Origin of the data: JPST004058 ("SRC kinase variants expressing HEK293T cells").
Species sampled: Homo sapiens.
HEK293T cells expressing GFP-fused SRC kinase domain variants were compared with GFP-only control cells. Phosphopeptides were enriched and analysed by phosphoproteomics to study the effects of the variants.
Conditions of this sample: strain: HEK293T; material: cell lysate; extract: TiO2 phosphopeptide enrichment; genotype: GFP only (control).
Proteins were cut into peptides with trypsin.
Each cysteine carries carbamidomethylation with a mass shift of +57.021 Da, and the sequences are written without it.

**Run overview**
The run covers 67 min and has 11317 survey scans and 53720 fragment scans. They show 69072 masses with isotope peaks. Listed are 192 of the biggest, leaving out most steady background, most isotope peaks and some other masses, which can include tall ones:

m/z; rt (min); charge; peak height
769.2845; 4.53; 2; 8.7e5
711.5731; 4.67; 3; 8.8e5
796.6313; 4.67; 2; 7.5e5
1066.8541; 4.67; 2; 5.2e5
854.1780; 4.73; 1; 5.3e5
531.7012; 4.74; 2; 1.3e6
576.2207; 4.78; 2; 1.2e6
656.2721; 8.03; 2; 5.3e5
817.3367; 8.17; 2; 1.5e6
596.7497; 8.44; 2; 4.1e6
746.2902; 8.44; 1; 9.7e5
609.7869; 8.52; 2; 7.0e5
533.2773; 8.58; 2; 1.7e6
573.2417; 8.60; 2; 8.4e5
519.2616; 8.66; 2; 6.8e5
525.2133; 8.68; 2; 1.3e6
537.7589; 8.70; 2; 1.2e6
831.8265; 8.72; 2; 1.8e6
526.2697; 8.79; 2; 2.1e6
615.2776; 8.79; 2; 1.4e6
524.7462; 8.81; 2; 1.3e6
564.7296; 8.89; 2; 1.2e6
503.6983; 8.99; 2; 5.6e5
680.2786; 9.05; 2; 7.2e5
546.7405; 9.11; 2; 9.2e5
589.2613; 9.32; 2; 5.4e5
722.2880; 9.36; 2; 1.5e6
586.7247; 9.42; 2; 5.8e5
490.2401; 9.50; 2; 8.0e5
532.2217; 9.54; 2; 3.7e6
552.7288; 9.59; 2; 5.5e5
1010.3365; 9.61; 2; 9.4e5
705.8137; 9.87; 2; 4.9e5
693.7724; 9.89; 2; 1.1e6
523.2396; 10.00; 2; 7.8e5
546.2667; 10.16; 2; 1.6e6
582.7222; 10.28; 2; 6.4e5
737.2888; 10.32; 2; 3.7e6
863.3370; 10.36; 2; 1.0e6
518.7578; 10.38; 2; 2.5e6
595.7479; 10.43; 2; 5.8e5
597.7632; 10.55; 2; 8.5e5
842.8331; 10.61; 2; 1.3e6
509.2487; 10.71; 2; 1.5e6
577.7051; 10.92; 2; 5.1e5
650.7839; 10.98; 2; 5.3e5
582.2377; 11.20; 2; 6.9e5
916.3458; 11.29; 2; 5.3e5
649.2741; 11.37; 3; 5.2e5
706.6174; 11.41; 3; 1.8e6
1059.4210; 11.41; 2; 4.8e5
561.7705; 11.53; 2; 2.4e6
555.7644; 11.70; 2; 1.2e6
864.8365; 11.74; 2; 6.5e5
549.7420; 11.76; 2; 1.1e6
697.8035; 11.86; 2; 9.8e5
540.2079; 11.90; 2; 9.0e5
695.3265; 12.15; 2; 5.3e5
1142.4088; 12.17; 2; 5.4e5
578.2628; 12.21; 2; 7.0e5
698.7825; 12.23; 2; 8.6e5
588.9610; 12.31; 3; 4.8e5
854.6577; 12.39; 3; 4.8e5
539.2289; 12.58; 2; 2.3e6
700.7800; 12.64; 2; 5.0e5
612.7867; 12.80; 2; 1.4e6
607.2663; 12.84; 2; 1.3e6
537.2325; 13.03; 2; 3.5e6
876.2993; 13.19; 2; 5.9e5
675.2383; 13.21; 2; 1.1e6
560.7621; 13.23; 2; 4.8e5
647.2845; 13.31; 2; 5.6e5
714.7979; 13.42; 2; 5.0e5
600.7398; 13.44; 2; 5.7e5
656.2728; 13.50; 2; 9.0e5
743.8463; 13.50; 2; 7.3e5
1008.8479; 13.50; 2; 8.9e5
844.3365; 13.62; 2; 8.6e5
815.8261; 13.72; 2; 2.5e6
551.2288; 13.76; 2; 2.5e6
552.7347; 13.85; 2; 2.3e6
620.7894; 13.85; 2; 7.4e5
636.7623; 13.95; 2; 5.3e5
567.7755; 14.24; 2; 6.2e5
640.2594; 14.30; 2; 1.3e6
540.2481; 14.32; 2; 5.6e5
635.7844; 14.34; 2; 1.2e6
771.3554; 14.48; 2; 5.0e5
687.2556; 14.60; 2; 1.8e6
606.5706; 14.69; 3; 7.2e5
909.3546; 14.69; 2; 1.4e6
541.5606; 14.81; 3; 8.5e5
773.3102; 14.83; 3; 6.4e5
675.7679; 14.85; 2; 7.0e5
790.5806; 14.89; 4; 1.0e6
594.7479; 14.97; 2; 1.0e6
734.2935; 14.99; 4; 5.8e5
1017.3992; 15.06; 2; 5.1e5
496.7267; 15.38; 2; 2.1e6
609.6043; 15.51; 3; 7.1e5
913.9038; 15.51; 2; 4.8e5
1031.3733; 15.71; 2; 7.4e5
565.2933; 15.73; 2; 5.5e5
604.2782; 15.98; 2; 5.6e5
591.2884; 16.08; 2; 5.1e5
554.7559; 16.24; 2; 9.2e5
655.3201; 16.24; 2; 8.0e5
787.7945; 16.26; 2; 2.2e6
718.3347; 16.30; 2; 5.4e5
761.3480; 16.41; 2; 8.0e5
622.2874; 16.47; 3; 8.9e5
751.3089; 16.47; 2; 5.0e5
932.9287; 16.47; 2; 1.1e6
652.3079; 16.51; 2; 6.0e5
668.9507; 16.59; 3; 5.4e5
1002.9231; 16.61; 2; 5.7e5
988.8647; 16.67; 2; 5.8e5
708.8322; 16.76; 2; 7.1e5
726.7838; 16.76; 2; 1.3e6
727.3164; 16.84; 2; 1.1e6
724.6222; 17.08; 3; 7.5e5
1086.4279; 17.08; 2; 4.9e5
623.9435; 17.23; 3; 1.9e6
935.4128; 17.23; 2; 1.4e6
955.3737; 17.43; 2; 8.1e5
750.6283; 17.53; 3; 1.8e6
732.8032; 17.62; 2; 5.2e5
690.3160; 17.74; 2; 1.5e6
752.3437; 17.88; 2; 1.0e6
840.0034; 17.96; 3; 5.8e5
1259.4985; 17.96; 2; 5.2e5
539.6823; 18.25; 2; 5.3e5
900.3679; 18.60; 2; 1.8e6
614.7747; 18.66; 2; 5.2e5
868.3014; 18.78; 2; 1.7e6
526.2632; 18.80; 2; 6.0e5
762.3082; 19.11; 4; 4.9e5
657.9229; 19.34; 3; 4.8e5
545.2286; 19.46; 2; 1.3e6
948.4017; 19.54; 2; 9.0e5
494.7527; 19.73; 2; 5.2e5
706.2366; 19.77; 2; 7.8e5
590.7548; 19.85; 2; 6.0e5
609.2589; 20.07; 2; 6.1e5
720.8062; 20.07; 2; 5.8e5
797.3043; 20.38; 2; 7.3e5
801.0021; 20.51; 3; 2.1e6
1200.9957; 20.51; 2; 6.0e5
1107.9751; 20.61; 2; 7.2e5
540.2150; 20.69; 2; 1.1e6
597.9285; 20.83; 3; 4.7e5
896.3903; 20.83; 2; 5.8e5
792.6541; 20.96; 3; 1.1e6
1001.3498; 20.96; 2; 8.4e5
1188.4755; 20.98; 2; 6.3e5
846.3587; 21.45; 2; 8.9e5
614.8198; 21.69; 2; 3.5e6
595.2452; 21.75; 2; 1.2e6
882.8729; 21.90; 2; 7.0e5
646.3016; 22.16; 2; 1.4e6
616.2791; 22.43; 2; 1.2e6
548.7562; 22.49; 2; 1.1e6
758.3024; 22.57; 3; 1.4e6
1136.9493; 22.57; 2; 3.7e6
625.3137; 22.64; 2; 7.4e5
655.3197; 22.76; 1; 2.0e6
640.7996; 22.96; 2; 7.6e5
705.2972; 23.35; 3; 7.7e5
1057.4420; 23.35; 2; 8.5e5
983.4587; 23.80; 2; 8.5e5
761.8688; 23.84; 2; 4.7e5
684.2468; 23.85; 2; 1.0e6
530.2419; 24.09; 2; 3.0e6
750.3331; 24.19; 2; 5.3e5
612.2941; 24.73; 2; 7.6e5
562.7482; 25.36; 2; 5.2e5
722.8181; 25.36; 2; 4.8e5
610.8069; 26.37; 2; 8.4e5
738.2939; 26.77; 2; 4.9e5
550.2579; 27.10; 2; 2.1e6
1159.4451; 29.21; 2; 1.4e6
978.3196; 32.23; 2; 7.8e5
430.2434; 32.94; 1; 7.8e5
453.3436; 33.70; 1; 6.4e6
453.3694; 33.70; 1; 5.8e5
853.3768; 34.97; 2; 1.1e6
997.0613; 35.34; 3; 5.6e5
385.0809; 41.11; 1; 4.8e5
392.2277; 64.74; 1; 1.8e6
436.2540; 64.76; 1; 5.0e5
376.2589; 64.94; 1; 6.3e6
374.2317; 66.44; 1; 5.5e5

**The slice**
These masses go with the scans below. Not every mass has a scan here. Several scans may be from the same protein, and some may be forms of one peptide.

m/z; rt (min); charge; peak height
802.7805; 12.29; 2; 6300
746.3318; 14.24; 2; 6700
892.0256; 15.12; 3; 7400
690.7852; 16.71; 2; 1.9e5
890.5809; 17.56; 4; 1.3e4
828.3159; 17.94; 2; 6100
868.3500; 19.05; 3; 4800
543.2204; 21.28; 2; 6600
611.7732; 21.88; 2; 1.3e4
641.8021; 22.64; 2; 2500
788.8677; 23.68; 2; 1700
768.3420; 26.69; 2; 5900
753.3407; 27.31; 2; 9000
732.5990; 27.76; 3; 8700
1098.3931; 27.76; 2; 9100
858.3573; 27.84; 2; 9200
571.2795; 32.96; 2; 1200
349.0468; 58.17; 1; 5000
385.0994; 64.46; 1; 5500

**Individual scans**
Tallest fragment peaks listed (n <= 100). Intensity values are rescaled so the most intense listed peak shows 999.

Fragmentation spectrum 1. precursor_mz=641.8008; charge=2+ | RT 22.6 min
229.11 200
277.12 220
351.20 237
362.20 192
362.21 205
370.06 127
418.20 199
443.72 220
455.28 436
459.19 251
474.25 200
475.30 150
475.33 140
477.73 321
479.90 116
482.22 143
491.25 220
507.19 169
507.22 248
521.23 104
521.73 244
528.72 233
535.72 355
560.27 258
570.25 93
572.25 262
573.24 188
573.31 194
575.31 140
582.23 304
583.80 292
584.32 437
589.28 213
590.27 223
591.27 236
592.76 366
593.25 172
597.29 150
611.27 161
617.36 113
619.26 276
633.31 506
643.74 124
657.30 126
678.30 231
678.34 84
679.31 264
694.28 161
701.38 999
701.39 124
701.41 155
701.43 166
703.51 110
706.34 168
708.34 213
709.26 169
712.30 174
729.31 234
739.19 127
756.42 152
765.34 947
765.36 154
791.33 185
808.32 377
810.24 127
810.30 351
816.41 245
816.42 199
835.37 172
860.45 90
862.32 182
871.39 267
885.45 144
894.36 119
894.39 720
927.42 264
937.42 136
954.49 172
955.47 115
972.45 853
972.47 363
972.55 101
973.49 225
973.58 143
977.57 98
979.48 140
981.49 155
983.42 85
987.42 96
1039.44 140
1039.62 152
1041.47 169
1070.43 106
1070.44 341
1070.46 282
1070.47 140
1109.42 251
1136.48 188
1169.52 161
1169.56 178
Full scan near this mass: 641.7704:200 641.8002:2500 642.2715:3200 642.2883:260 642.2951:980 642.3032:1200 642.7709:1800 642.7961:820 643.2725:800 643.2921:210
Putative peptide: LVSS[Phospho]DPEINTK
Estimated confidence: 0.80
Other possibilities: LVS[Phospho]SDPEINTK 0.15
Positional isomers that this scan does not fully resolve.
Explained peaks (best match):
- 351.20: y_6^2
- 362.20: y_3
- 475.30: y_4
- 535.72: y_9^2
- 582.23: b_5
- 701.38: y_6
- 808.32: b_7
- 816.41: y_7
- 972.47: y_9-H3PO4
- 983.42: y_8
- 1070.44: y_9
- 1136.48: b_10
- 1169.52: y_10

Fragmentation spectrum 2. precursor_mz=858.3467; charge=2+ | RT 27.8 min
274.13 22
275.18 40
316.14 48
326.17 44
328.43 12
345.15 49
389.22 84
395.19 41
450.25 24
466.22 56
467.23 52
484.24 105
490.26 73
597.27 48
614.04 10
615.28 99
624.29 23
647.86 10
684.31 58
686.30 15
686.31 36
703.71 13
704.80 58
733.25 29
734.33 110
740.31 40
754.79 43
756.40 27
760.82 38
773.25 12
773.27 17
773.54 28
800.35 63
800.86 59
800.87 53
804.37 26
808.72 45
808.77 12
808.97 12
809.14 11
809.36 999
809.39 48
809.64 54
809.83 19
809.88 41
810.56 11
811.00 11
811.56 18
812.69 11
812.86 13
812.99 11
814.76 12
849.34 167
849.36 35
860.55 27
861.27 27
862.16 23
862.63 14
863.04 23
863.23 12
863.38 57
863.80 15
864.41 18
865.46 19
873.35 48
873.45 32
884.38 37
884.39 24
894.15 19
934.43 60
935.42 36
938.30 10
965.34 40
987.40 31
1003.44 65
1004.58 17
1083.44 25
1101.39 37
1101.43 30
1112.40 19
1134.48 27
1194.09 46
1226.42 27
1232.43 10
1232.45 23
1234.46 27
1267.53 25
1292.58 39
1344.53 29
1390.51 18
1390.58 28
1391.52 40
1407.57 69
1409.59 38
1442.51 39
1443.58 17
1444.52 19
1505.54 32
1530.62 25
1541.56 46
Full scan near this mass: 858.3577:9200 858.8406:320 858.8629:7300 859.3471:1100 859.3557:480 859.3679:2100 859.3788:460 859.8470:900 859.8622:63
Putative peptide: PLDSAMS[Phospho]AEEDTDVR
Estimated confidence: 0.99
Explained peaks:
- 326.17: b_3
- 389.22: y_3
- 395.19: b_4-H2O
- 466.22: b_5-H2O
- 484.24: b_5
- 490.26: y_4
- 597.27: b_6-H2O
- 615.28: b_6
- 684.31: b_7-H3PO4
- 734.33: y_6
- 760.82: y_14-H3PO4^2
- 809.36: precursor-H3PO4^2
- 809.83: y_14^2
- 849.34: precursor-H2O^2
- 863.38: y_7
- 884.38: b_9-H3PO4
- 1003.44: y_9-H3PO4
- 1101.39: y_9
- 1134.48: y_10-H3PO4
- 1226.42: b_11
- 1232.45: y_10
- 1344.53: b_13-H3PO4
- 1390.51: y_12
- 1407.57: y_13-H3PO4
- 1442.51: b_13
- 1443.58: b_14-H3PO4
- 1505.54: y_13
- 1541.56: b_14

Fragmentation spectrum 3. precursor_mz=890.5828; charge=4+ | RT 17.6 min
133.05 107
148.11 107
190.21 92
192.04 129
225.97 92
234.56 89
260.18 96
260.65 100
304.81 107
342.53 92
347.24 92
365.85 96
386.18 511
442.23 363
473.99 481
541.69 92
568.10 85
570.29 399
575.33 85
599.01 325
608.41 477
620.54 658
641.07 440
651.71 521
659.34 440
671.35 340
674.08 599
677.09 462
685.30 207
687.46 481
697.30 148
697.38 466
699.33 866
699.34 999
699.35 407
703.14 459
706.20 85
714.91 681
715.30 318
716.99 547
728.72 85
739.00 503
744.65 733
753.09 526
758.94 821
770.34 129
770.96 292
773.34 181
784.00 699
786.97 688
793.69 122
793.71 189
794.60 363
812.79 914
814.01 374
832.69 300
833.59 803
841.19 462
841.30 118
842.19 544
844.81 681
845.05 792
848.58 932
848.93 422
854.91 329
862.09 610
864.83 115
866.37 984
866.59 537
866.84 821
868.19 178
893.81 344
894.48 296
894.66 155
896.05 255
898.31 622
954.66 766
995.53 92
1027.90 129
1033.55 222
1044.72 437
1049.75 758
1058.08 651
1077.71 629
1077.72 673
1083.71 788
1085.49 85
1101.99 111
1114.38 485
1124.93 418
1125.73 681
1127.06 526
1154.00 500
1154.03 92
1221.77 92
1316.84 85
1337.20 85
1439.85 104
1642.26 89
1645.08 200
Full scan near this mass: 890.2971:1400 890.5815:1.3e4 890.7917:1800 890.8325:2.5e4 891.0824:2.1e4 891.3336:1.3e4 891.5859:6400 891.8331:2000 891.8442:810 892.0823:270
Putative peptide: unknown

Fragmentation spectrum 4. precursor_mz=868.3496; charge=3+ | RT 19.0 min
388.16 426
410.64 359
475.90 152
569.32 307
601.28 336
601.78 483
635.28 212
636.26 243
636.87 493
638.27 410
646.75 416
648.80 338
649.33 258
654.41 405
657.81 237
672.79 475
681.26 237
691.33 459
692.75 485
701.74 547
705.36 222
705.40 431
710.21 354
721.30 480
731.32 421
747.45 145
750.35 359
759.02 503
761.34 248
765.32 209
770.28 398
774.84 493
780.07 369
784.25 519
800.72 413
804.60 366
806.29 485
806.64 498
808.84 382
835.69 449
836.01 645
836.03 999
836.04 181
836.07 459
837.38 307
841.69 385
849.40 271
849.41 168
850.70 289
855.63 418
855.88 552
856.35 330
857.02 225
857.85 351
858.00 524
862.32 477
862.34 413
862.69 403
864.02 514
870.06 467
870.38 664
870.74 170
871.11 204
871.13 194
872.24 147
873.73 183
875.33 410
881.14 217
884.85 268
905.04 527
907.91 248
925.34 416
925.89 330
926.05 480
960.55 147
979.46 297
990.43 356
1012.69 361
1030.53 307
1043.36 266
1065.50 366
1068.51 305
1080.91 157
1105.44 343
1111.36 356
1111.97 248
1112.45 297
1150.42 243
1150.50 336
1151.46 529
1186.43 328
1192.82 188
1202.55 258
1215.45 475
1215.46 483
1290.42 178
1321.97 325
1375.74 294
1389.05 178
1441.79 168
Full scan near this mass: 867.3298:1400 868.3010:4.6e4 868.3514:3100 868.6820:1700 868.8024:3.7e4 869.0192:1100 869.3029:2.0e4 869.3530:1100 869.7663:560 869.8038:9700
Putative peptide: RGSQSDEDS[Phospho]CSLHSQTLSEDER
Estimated confidence: 0.45
Other possibilities: RGSQSDEDSCS[Phospho]LHSQTLSEDER 0.25; RGSQS[Phospho]DEDSCSLHSQTLSEDER 0.10; RGS[Phospho]QSDEDSCSLHSQTLSEDER 0.05
Positional isomers that this scan does not fully resolve.
Explained peaks (best match):
- 601.28: y_10^2
- 601.78: y_10^2 13C
- 648.80: y_11-H2O^2
- 657.81: y_11^2
- 692.75: b_12-H2O^2
- 701.74: b_12^2
- 721.30: b_13-H3PO4^2
- 731.32: y_6-NH3
- 770.28: b_13^2
- 835.69: precursor-H3PO4^3
- 836.03: precursor-H3PO4^3 13C
- 849.40: y_7
- 856.35: y_14-NH3^2
- 862.34: precursor-H2O^3
- 862.69: precursor-NH3^3
- 875.33: b_8
- 1150.42: b_20^2
- 1215.45: y_21-NH3^2

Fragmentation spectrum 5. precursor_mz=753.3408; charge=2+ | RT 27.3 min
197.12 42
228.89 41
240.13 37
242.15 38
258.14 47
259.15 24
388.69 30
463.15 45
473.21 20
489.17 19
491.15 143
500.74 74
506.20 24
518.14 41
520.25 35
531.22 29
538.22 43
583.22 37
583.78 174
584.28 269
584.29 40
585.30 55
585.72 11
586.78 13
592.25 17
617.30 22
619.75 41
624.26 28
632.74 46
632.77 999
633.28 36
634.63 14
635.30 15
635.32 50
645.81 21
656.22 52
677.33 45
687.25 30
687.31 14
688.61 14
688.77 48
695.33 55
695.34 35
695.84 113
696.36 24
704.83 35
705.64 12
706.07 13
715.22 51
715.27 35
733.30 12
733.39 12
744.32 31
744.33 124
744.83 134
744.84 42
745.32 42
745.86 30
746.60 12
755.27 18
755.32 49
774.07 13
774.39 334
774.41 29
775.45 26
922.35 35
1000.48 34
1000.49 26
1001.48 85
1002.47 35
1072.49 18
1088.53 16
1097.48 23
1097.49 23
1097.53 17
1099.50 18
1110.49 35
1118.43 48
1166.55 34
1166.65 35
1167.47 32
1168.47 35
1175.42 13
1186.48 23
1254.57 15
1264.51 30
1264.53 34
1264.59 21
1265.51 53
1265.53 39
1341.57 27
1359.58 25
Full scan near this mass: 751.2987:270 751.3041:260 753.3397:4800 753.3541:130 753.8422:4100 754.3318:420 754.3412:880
Putative peptide: QLPS[Phospho]PEPCEIQK
Estimated confidence: 0.99
Explained peaks:
- 242.15: b_2
- 258.14: y_2-NH3
- 489.17: b_4-NH3
- 491.15: internal PS[Phospho]PE
- 500.74: y_8^2
- 506.20: b_4
- 531.22: internal CEIQ
- 583.78: y_10-H3PO4^2
- 624.26: y_10-NH3^2
- 632.77: y_10^2
- 677.33: y_5
- 715.27: b_6-NH3
- 744.33: precursor-H2O^2
- 744.83: precursor-NH3^2
- 774.39: y_6
- 1000.48: y_8
- 1118.43: b_9
- 1166.55: y_10-H3PO4
- 1167.47: y_9
- 1168.47: y_9 13C
- 1264.53: y_10
- 1265.53: y_10 13C
- 1341.57: b_11-H2O
- 1359.58: b_11

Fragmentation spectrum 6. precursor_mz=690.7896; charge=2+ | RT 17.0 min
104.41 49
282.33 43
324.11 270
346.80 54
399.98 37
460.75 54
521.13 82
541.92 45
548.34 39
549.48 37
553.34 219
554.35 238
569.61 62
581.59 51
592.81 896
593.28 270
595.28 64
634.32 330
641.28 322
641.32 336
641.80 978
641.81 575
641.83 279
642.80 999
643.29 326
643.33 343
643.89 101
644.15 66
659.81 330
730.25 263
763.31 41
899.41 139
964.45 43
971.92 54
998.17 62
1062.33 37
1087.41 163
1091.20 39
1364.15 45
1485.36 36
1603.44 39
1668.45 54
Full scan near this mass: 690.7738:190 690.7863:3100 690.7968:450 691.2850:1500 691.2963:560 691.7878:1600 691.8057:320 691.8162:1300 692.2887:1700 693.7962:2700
Putative peptide: no peptide assigned

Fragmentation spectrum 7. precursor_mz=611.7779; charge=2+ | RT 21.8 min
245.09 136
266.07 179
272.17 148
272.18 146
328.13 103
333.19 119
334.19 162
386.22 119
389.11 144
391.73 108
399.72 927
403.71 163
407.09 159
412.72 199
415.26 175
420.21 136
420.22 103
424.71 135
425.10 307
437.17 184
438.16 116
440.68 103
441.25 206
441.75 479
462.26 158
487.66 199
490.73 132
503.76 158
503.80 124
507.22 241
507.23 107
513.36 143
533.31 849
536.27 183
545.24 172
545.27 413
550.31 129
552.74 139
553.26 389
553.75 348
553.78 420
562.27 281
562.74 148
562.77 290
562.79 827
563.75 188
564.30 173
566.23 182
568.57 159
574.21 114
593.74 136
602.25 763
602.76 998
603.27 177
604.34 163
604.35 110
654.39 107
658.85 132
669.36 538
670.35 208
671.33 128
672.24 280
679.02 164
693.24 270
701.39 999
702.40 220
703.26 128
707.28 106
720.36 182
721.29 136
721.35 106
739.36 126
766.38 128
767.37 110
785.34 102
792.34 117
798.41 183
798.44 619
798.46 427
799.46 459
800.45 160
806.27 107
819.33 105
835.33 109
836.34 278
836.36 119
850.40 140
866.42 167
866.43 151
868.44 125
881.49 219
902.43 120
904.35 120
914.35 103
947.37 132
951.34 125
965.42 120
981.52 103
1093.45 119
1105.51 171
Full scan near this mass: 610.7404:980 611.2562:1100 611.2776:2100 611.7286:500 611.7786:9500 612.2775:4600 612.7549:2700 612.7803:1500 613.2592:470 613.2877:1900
Putative peptide: ENT[Phospho]PPALSGTR
Estimated confidence: 0.99
Explained peaks:
- 333.19: y_3
- 399.72: y_8^2
- 407.09: b_3-H2O
- 420.22: y_4
- 425.10: b_3
- 441.25: y_9-H3PO4^2
- 533.31: y_5
- 562.79: precursor-H3PO4^2
- 602.76: precursor-H2O^2
- 604.34: y_6
- 672.24: b_6-H2O
- 701.39: y_7
- 798.44: y_8
- 881.49: y_9-H3PO4
- 947.37: b_9

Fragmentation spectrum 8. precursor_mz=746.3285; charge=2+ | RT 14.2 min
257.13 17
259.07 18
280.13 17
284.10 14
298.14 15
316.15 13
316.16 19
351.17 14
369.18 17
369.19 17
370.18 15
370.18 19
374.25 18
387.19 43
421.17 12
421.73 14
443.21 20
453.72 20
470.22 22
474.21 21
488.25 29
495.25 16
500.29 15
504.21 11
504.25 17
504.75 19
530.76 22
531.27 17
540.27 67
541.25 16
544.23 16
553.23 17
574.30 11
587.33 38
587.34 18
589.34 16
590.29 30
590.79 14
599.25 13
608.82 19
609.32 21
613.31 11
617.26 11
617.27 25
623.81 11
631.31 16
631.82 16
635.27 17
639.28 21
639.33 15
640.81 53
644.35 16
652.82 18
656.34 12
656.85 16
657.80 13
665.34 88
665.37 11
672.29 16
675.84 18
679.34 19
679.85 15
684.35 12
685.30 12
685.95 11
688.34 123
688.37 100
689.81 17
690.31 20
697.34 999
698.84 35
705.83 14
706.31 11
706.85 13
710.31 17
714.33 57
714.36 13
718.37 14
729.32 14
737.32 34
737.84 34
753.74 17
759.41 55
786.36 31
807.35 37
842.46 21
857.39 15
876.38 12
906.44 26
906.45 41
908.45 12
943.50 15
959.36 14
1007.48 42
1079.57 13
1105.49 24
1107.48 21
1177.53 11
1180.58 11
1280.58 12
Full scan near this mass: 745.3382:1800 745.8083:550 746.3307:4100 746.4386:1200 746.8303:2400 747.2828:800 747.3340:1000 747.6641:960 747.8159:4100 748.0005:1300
Putative peptide: [Acetyl]-ATTATM[Oxidation]ATSGS[Phospho]ARK
Estimated confidence: 0.90
Other possibilities: [Acetyl]-ATTATM[Oxidation]ATS[Phospho]GSARK 0.10
Positional isomers that this scan does not fully resolve.
Explained peaks (best match):
- 298.14: b_3-H2O
- 316.15: b_3
- 369.18: b_4-H2O
- 374.25: y_3
- 387.19: b_4
- 421.17: internal TATM[Oxidation]
- 453.72: y_9-H3PO4^2
- 470.22: b_5-H2O
- 500.29: y_5-H3PO4
- 504.25: y_10-H3PO4^2
- 541.25: y_4
- 544.23: y_10-H2O^2
- 553.23: y_10^2
- 587.33: y_6-H3PO4
- 590.29: y_12-H3PO4^2
- 617.26: b_6-H2O
- 635.27: b_6
- 639.28: y_12^2
- 640.81: y_13-H3PO4^2
- 657.80: y_13-CH4SO^2
- 685.30: y_6
- 688.37: y_7-H3PO4
- 689.81: y_13^2
- 697.34: precursor-H3PO4^2
- 706.31: b_7
- 714.33: precursor-CH4SO^2
- 737.32: precursor-H2O^2
- 759.41: y_8-H3PO4
- 786.36: y_7
- 807.35: b_8
- 857.39: y_8
- 876.38: b_9-H2O
- 906.44: y_9-H3PO4
- 1007.48: y_10-H3PO4
- 1105.49: y_10

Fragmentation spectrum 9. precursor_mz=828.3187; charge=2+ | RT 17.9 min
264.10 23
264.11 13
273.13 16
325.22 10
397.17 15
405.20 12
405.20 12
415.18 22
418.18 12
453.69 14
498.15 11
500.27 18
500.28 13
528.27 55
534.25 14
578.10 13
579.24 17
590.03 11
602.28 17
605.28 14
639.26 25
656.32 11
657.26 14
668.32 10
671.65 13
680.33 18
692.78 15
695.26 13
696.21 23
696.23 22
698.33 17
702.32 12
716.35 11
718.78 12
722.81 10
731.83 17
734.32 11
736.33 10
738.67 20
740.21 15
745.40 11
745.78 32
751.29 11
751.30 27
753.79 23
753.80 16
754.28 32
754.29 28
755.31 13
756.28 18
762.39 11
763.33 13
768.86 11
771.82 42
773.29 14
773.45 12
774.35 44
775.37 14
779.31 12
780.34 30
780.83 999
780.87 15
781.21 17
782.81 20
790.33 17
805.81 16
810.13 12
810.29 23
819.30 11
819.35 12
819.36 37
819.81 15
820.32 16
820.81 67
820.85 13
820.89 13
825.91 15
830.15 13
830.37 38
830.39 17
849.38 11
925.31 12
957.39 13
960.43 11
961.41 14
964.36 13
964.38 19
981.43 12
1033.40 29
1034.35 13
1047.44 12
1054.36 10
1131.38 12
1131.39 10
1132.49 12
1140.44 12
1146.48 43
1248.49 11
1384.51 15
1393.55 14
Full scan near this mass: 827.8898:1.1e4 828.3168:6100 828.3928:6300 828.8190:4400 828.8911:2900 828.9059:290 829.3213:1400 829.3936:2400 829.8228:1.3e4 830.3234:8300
Putative peptide: ESLKEEDESDDDNM
Estimated confidence: 0.90
Explained peaks:
- 264.10: y_2
- 639.26: b_11^2
- 696.21: y_6
- 698.33: b_6-H2O
- 716.35: b_6
- 753.79: b_13^2
- 754.29: b_13^2 13C
- 819.30: precursor-H2O^2
- 819.81: precursor-NH3^2
- 820.32: precursor-NH3^2 13C
- 960.43: b_8
- 1047.44: b_9

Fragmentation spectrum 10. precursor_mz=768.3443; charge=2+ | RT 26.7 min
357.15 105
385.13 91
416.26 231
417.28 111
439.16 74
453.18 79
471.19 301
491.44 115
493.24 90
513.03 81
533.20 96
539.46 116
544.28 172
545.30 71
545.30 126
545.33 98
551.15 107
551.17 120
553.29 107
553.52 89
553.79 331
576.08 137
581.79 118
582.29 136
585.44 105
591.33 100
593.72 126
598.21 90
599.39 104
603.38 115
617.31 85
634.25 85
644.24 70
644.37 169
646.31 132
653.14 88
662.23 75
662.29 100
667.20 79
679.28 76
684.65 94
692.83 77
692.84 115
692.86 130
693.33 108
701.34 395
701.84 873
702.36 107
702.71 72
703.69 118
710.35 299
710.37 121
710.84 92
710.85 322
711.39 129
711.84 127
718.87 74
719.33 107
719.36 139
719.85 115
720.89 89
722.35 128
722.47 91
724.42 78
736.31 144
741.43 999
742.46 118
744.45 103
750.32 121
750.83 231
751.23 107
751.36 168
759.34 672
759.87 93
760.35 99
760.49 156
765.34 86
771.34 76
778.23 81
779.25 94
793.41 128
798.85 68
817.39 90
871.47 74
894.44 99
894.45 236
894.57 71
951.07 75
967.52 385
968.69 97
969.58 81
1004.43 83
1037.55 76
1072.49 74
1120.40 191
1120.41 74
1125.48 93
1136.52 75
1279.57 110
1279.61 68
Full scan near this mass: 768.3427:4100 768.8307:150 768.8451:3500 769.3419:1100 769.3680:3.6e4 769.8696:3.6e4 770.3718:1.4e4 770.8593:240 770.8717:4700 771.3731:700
Putative peptide: QEGSS[Phospho]PEPVEGLAR
Estimated confidence: 0.85
Explained peaks:
- 385.13: b_4-NH3
- 416.26: y_4
- 471.19: b_5-H3PO4
- 545.30: y_5
- 551.15: b_5-H2O
- 644.37: y_6
- 719.36: precursor-H3PO4^2
- 741.43: y_7
- 759.34: precursor-H2O^2
- 778.23: b_7-NH3
- 967.52: y_9
- 1120.41: b_10

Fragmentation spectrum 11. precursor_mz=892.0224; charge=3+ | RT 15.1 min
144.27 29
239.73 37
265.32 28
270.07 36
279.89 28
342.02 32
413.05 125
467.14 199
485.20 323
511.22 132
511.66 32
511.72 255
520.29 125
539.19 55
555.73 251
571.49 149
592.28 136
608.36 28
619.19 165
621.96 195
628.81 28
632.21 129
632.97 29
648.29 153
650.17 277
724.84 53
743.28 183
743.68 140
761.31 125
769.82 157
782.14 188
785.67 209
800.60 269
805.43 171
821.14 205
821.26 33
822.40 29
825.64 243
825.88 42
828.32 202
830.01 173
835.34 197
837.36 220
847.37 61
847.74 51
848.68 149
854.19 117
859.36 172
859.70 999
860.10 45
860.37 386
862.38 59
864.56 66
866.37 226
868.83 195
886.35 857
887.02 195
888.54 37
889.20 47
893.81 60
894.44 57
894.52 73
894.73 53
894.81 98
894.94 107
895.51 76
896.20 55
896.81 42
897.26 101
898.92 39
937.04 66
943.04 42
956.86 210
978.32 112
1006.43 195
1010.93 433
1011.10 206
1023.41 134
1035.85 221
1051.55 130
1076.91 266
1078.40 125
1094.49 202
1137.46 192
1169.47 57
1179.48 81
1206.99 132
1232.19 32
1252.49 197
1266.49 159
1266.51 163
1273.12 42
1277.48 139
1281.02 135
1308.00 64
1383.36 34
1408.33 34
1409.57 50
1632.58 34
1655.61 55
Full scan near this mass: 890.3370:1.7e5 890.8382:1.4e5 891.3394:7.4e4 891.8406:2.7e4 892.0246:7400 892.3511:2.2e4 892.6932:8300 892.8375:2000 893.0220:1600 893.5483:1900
Putative peptide: NGSLDS[Phospho]PGKQDTEEDEEEDEKDK
Estimated confidence: 0.60
Other possibilities: NGS[Phospho]LDSPGKQDTEEDEEEDEKDK 0.30
Positional isomers that this scan does not fully resolve.
Explained peaks (best match):
- 511.22: y_8^2
- 761.31: b_14-NH3^2
- 769.82: b_14^2
- 859.36: precursor-H3PO4^3
- 886.35: precursor-NH3^3
- 1010.93: y_17^2
- 1078.40: b_19^2
- 1179.48: b_11
- 1206.99: b_21^2
- 1409.57: b_13

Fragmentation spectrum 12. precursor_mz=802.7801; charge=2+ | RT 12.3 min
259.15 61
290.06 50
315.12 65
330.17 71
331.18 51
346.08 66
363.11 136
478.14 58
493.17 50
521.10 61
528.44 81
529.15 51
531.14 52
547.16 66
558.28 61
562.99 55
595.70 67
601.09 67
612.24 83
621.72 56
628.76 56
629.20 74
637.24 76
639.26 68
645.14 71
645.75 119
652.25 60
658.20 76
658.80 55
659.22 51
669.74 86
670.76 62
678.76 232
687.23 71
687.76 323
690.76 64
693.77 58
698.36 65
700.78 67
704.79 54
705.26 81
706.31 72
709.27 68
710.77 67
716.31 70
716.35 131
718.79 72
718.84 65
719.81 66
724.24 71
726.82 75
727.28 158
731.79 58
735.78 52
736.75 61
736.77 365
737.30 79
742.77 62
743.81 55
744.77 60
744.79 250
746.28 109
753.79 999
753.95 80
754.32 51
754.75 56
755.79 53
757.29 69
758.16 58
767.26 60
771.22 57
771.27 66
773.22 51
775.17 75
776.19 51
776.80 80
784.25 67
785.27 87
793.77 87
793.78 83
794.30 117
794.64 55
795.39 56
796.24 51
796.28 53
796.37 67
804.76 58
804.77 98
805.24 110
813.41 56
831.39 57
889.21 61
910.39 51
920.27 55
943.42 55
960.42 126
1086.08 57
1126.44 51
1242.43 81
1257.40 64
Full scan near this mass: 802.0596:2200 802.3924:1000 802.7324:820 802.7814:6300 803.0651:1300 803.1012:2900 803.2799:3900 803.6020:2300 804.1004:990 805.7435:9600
Against scan 9, the neutral mass is about 51.08 Da lighter. The peaks in common include scan 9's b_6 and b_8. Moved by the same mass: that scan's y_6 to 645.14 (y_5 here).
Putative peptide: ESLKEEDES[Phospho]DDDN
Estimated confidence: 0.99
Explained peaks:
- 330.17: b_3
- 346.08: y_3-NH3
- 363.11: y_3
- 478.14: y_4
- 547.16: y_5-H3PO4
- 621.72: b_10^2
- 629.20: y_10-H2O^2
- 645.14: y_5
- 645.75: y_11-H3PO4^2
- 687.76: b_12-H3PO4^2
- 716.35: b_6
- 736.75: b_12^2
- 753.79: precursor-H3PO4^2
- 793.78: precursor-H2O^2
- 889.21: y_7
- 920.27: y_8-H3PO4
- 960.42: b_8
- 1242.43: b_10

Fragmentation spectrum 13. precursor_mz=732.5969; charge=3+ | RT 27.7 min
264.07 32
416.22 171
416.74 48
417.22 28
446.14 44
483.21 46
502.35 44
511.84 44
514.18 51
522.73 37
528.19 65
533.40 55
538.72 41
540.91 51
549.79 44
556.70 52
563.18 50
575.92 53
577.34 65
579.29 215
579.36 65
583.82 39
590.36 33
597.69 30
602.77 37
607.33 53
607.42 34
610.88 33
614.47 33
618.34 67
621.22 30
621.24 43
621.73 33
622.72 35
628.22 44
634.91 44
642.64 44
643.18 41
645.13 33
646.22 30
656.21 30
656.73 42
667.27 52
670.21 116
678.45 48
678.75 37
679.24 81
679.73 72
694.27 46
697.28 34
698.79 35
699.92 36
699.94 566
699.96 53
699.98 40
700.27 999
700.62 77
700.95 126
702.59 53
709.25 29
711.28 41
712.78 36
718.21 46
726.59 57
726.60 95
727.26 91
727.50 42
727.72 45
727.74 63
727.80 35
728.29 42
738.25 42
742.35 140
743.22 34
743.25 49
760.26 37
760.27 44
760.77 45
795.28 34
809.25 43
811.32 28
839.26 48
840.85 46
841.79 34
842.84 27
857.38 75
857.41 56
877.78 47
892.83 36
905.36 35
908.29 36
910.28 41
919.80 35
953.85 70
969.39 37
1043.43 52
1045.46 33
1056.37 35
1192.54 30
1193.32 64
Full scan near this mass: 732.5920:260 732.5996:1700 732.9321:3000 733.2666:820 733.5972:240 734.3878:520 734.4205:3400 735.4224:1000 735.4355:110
Putative peptide: CEERS[Phospho]PS[Phospho]FGEDYYGPSR
Estimated confidence: 0.99
Explained peaks:
- 416.22: y_4
- 528.19: b_8-H3PO4^2
- 556.70: b_9-H3PO4^2
- 579.29: y_5
- 621.22: b_10-H3PO4^2
- 670.21: b_10^2
- 699.94: precursor-H3PO4^3
- 700.27: precursor-H3PO4^3 13C
- 726.59: precursor-H2O^3
- 727.72: b_11^2
- 727.80: y_12^2
- 742.35: y_6
- 760.26: b_12-H3PO4^2
- 809.25: b_12^2
- 839.26: b_6
- 841.79: b_13-H3PO4^2
- 857.38: y_7
- 908.29: b_7-H3PO4
- 910.28: b_14-H2O^2
- 953.85: y_15^2
- 969.39: y_8-NH3
- 1043.43: y_9
- 1193.32: b_9-NH3

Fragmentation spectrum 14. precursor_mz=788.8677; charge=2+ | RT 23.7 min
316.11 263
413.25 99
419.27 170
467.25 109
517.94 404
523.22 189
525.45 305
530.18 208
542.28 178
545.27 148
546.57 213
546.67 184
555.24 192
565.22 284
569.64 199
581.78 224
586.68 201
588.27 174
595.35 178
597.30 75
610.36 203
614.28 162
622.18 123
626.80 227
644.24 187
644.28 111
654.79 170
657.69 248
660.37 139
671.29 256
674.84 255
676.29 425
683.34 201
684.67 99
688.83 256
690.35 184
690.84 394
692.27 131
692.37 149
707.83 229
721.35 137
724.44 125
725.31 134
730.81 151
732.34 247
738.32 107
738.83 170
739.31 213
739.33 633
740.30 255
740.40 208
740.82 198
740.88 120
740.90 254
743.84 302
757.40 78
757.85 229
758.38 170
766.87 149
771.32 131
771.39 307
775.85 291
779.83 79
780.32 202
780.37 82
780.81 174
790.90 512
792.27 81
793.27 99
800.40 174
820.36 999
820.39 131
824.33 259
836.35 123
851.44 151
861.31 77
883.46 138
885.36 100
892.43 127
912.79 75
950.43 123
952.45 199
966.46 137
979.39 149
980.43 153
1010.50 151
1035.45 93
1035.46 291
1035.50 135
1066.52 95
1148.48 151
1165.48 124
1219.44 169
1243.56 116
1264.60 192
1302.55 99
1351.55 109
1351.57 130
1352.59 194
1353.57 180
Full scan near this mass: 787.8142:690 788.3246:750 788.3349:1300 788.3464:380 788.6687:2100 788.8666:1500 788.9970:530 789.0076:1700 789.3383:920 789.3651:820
Putative peptide: ILGEESGAPSPS[Phospho]PQK
Estimated confidence: 0.55
Other possibilities: ILGEESGAPS[Phospho]PSPQK 0.30
Positional isomers that this scan does not fully resolve.
Explained peaks (best match):
- 542.28: b_5
- 626.80: y_13-H3PO4^2
- 683.34: y_14-H3PO4^2
- 732.34: y_14^2
- 780.37: precursor-NH3^2
- 820.36: y_7
- 1035.45: y_10
- 1066.52: y_11-H3PO4
- 1302.55: b_13

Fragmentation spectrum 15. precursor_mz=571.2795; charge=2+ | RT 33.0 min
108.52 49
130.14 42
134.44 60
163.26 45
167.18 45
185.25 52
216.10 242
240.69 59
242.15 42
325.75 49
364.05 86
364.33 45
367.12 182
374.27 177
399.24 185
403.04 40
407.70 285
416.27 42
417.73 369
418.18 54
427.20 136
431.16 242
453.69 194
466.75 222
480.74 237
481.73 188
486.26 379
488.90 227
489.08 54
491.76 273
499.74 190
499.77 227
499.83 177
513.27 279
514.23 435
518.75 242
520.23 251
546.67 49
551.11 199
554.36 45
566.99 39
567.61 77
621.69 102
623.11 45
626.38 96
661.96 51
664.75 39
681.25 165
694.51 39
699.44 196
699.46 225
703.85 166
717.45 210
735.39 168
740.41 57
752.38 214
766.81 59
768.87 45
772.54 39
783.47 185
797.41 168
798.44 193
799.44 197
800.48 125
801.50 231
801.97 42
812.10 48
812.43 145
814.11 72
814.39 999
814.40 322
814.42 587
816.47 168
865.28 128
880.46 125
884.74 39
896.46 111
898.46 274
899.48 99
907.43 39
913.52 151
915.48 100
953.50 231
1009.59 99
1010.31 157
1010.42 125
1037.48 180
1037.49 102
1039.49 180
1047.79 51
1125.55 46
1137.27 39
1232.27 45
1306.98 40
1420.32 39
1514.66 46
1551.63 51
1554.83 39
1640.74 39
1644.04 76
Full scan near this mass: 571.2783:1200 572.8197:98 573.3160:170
Putative peptide: NETGLLSS[Phospho]IK
Estimated confidence: 0.55
Other possibilities: NETGLLS[Phospho]SIK 0.30
Positional isomers that this scan does not fully resolve.
Explained peaks (best match):
- 216.10: a_2
- 427.20: y_3
- 514.23: y_4
- 699.44: y_7-H3PO4
- 740.41: y_6
- 797.41: y_7
- 800.48: y_8-H3PO4
- 880.46: y_8-H2O
- 898.46: y_8

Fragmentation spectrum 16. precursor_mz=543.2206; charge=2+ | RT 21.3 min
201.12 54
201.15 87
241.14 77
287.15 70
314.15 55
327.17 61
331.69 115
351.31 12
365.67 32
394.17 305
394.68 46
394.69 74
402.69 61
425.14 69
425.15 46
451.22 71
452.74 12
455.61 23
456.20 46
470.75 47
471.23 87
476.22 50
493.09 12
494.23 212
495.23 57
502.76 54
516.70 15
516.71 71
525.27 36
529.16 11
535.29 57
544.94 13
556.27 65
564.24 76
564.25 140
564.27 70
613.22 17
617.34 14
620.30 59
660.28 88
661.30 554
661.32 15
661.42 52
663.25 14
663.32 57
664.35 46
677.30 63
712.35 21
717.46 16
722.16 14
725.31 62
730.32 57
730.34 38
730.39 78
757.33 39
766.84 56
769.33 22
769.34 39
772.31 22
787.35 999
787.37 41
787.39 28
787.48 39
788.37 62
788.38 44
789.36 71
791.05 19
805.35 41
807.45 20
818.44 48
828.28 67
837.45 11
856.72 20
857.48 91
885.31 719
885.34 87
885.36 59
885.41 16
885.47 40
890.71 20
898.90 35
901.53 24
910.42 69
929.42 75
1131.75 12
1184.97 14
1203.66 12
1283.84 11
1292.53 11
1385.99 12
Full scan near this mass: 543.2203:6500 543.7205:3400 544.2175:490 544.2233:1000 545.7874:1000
Putative peptide: SIGS[Phospho]PMEER
Estimated confidence: 0.99
Explained peaks:
- 201.12: b_2
- 327.17: b_4-H3PO4
- 365.67: y_6-H3PO4^2
- 394.17: y_7-H3PO4^2
- 425.14: b_4
- 494.23: precursor-H3PO4^2
- 564.25: y_4
- 661.30: y_5
- 730.32: y_6-H3PO4
- 787.35: y_7-H3PO4
- 828.28: y_6
- 885.31: y_7

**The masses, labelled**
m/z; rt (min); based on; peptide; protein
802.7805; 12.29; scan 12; ESLKEEDES[Phospho]DDDN; PSMA3
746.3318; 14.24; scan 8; [Acetyl]-ATTATM[Oxidation]ATSGS[Phospho]ARK (site uncertain); EIF4A3
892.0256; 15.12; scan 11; NGSLDS[Phospho]PGKQDTEEDEEEDEKDK (site uncertain); NUDC
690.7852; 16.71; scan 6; unassigned; -
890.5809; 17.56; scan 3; unassigned; -
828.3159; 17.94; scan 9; ESLKEEDESDDDNM; PSMA3
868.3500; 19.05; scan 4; RGSQSDEDS[Phospho]CSLHSQTLSEDER (site uncertain); HPS5
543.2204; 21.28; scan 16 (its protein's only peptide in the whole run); SIGS[Phospho]PMEER; IFT74 (rests on one peptide)
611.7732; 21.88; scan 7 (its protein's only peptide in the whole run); ENT[Phospho]PPALSGTR; RRM2 (rests on one peptide)
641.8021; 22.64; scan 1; LVSS[Phospho]DPEINTK (site uncertain); NUDC
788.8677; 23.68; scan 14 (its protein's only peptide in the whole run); ILGEESGAPSPS[Phospho]PQK (site uncertain); TAOK2 (rests on one peptide)
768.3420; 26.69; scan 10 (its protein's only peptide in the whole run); QEGSS[Phospho]PEPVEGLAR; BBC3 (rests on one peptide)
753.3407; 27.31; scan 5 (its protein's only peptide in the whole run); QLPS[Phospho]PEPCEIQK; MYSM1 (rests on one peptide)
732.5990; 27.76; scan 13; CEERS[Phospho]PS[Phospho]FGEDYYGPSR; CLK3
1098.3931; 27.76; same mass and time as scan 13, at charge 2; CEERS[Phospho]PS[Phospho]FGEDYYGPSR; CLK3
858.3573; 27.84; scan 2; PLDSAMS[Phospho]AEEDTDVR; MPHOSPH8
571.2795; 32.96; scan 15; NETGLLSS[Phospho]IK (site uncertain); CTDSPL2
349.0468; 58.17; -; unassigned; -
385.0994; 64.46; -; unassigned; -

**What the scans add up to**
- Scans 1 and 11: 2 peptides of Nuclear migration protein nudC (NUDC, Q9Y266). These scans cover residues 134-156 and 257-267 of its 331 residues.
- Scans 9 and 12: 2 peptides of Proteasome subunit alpha type-3 (PSMA3, P25788). These scans cover residues 242-255 of its 255 residues.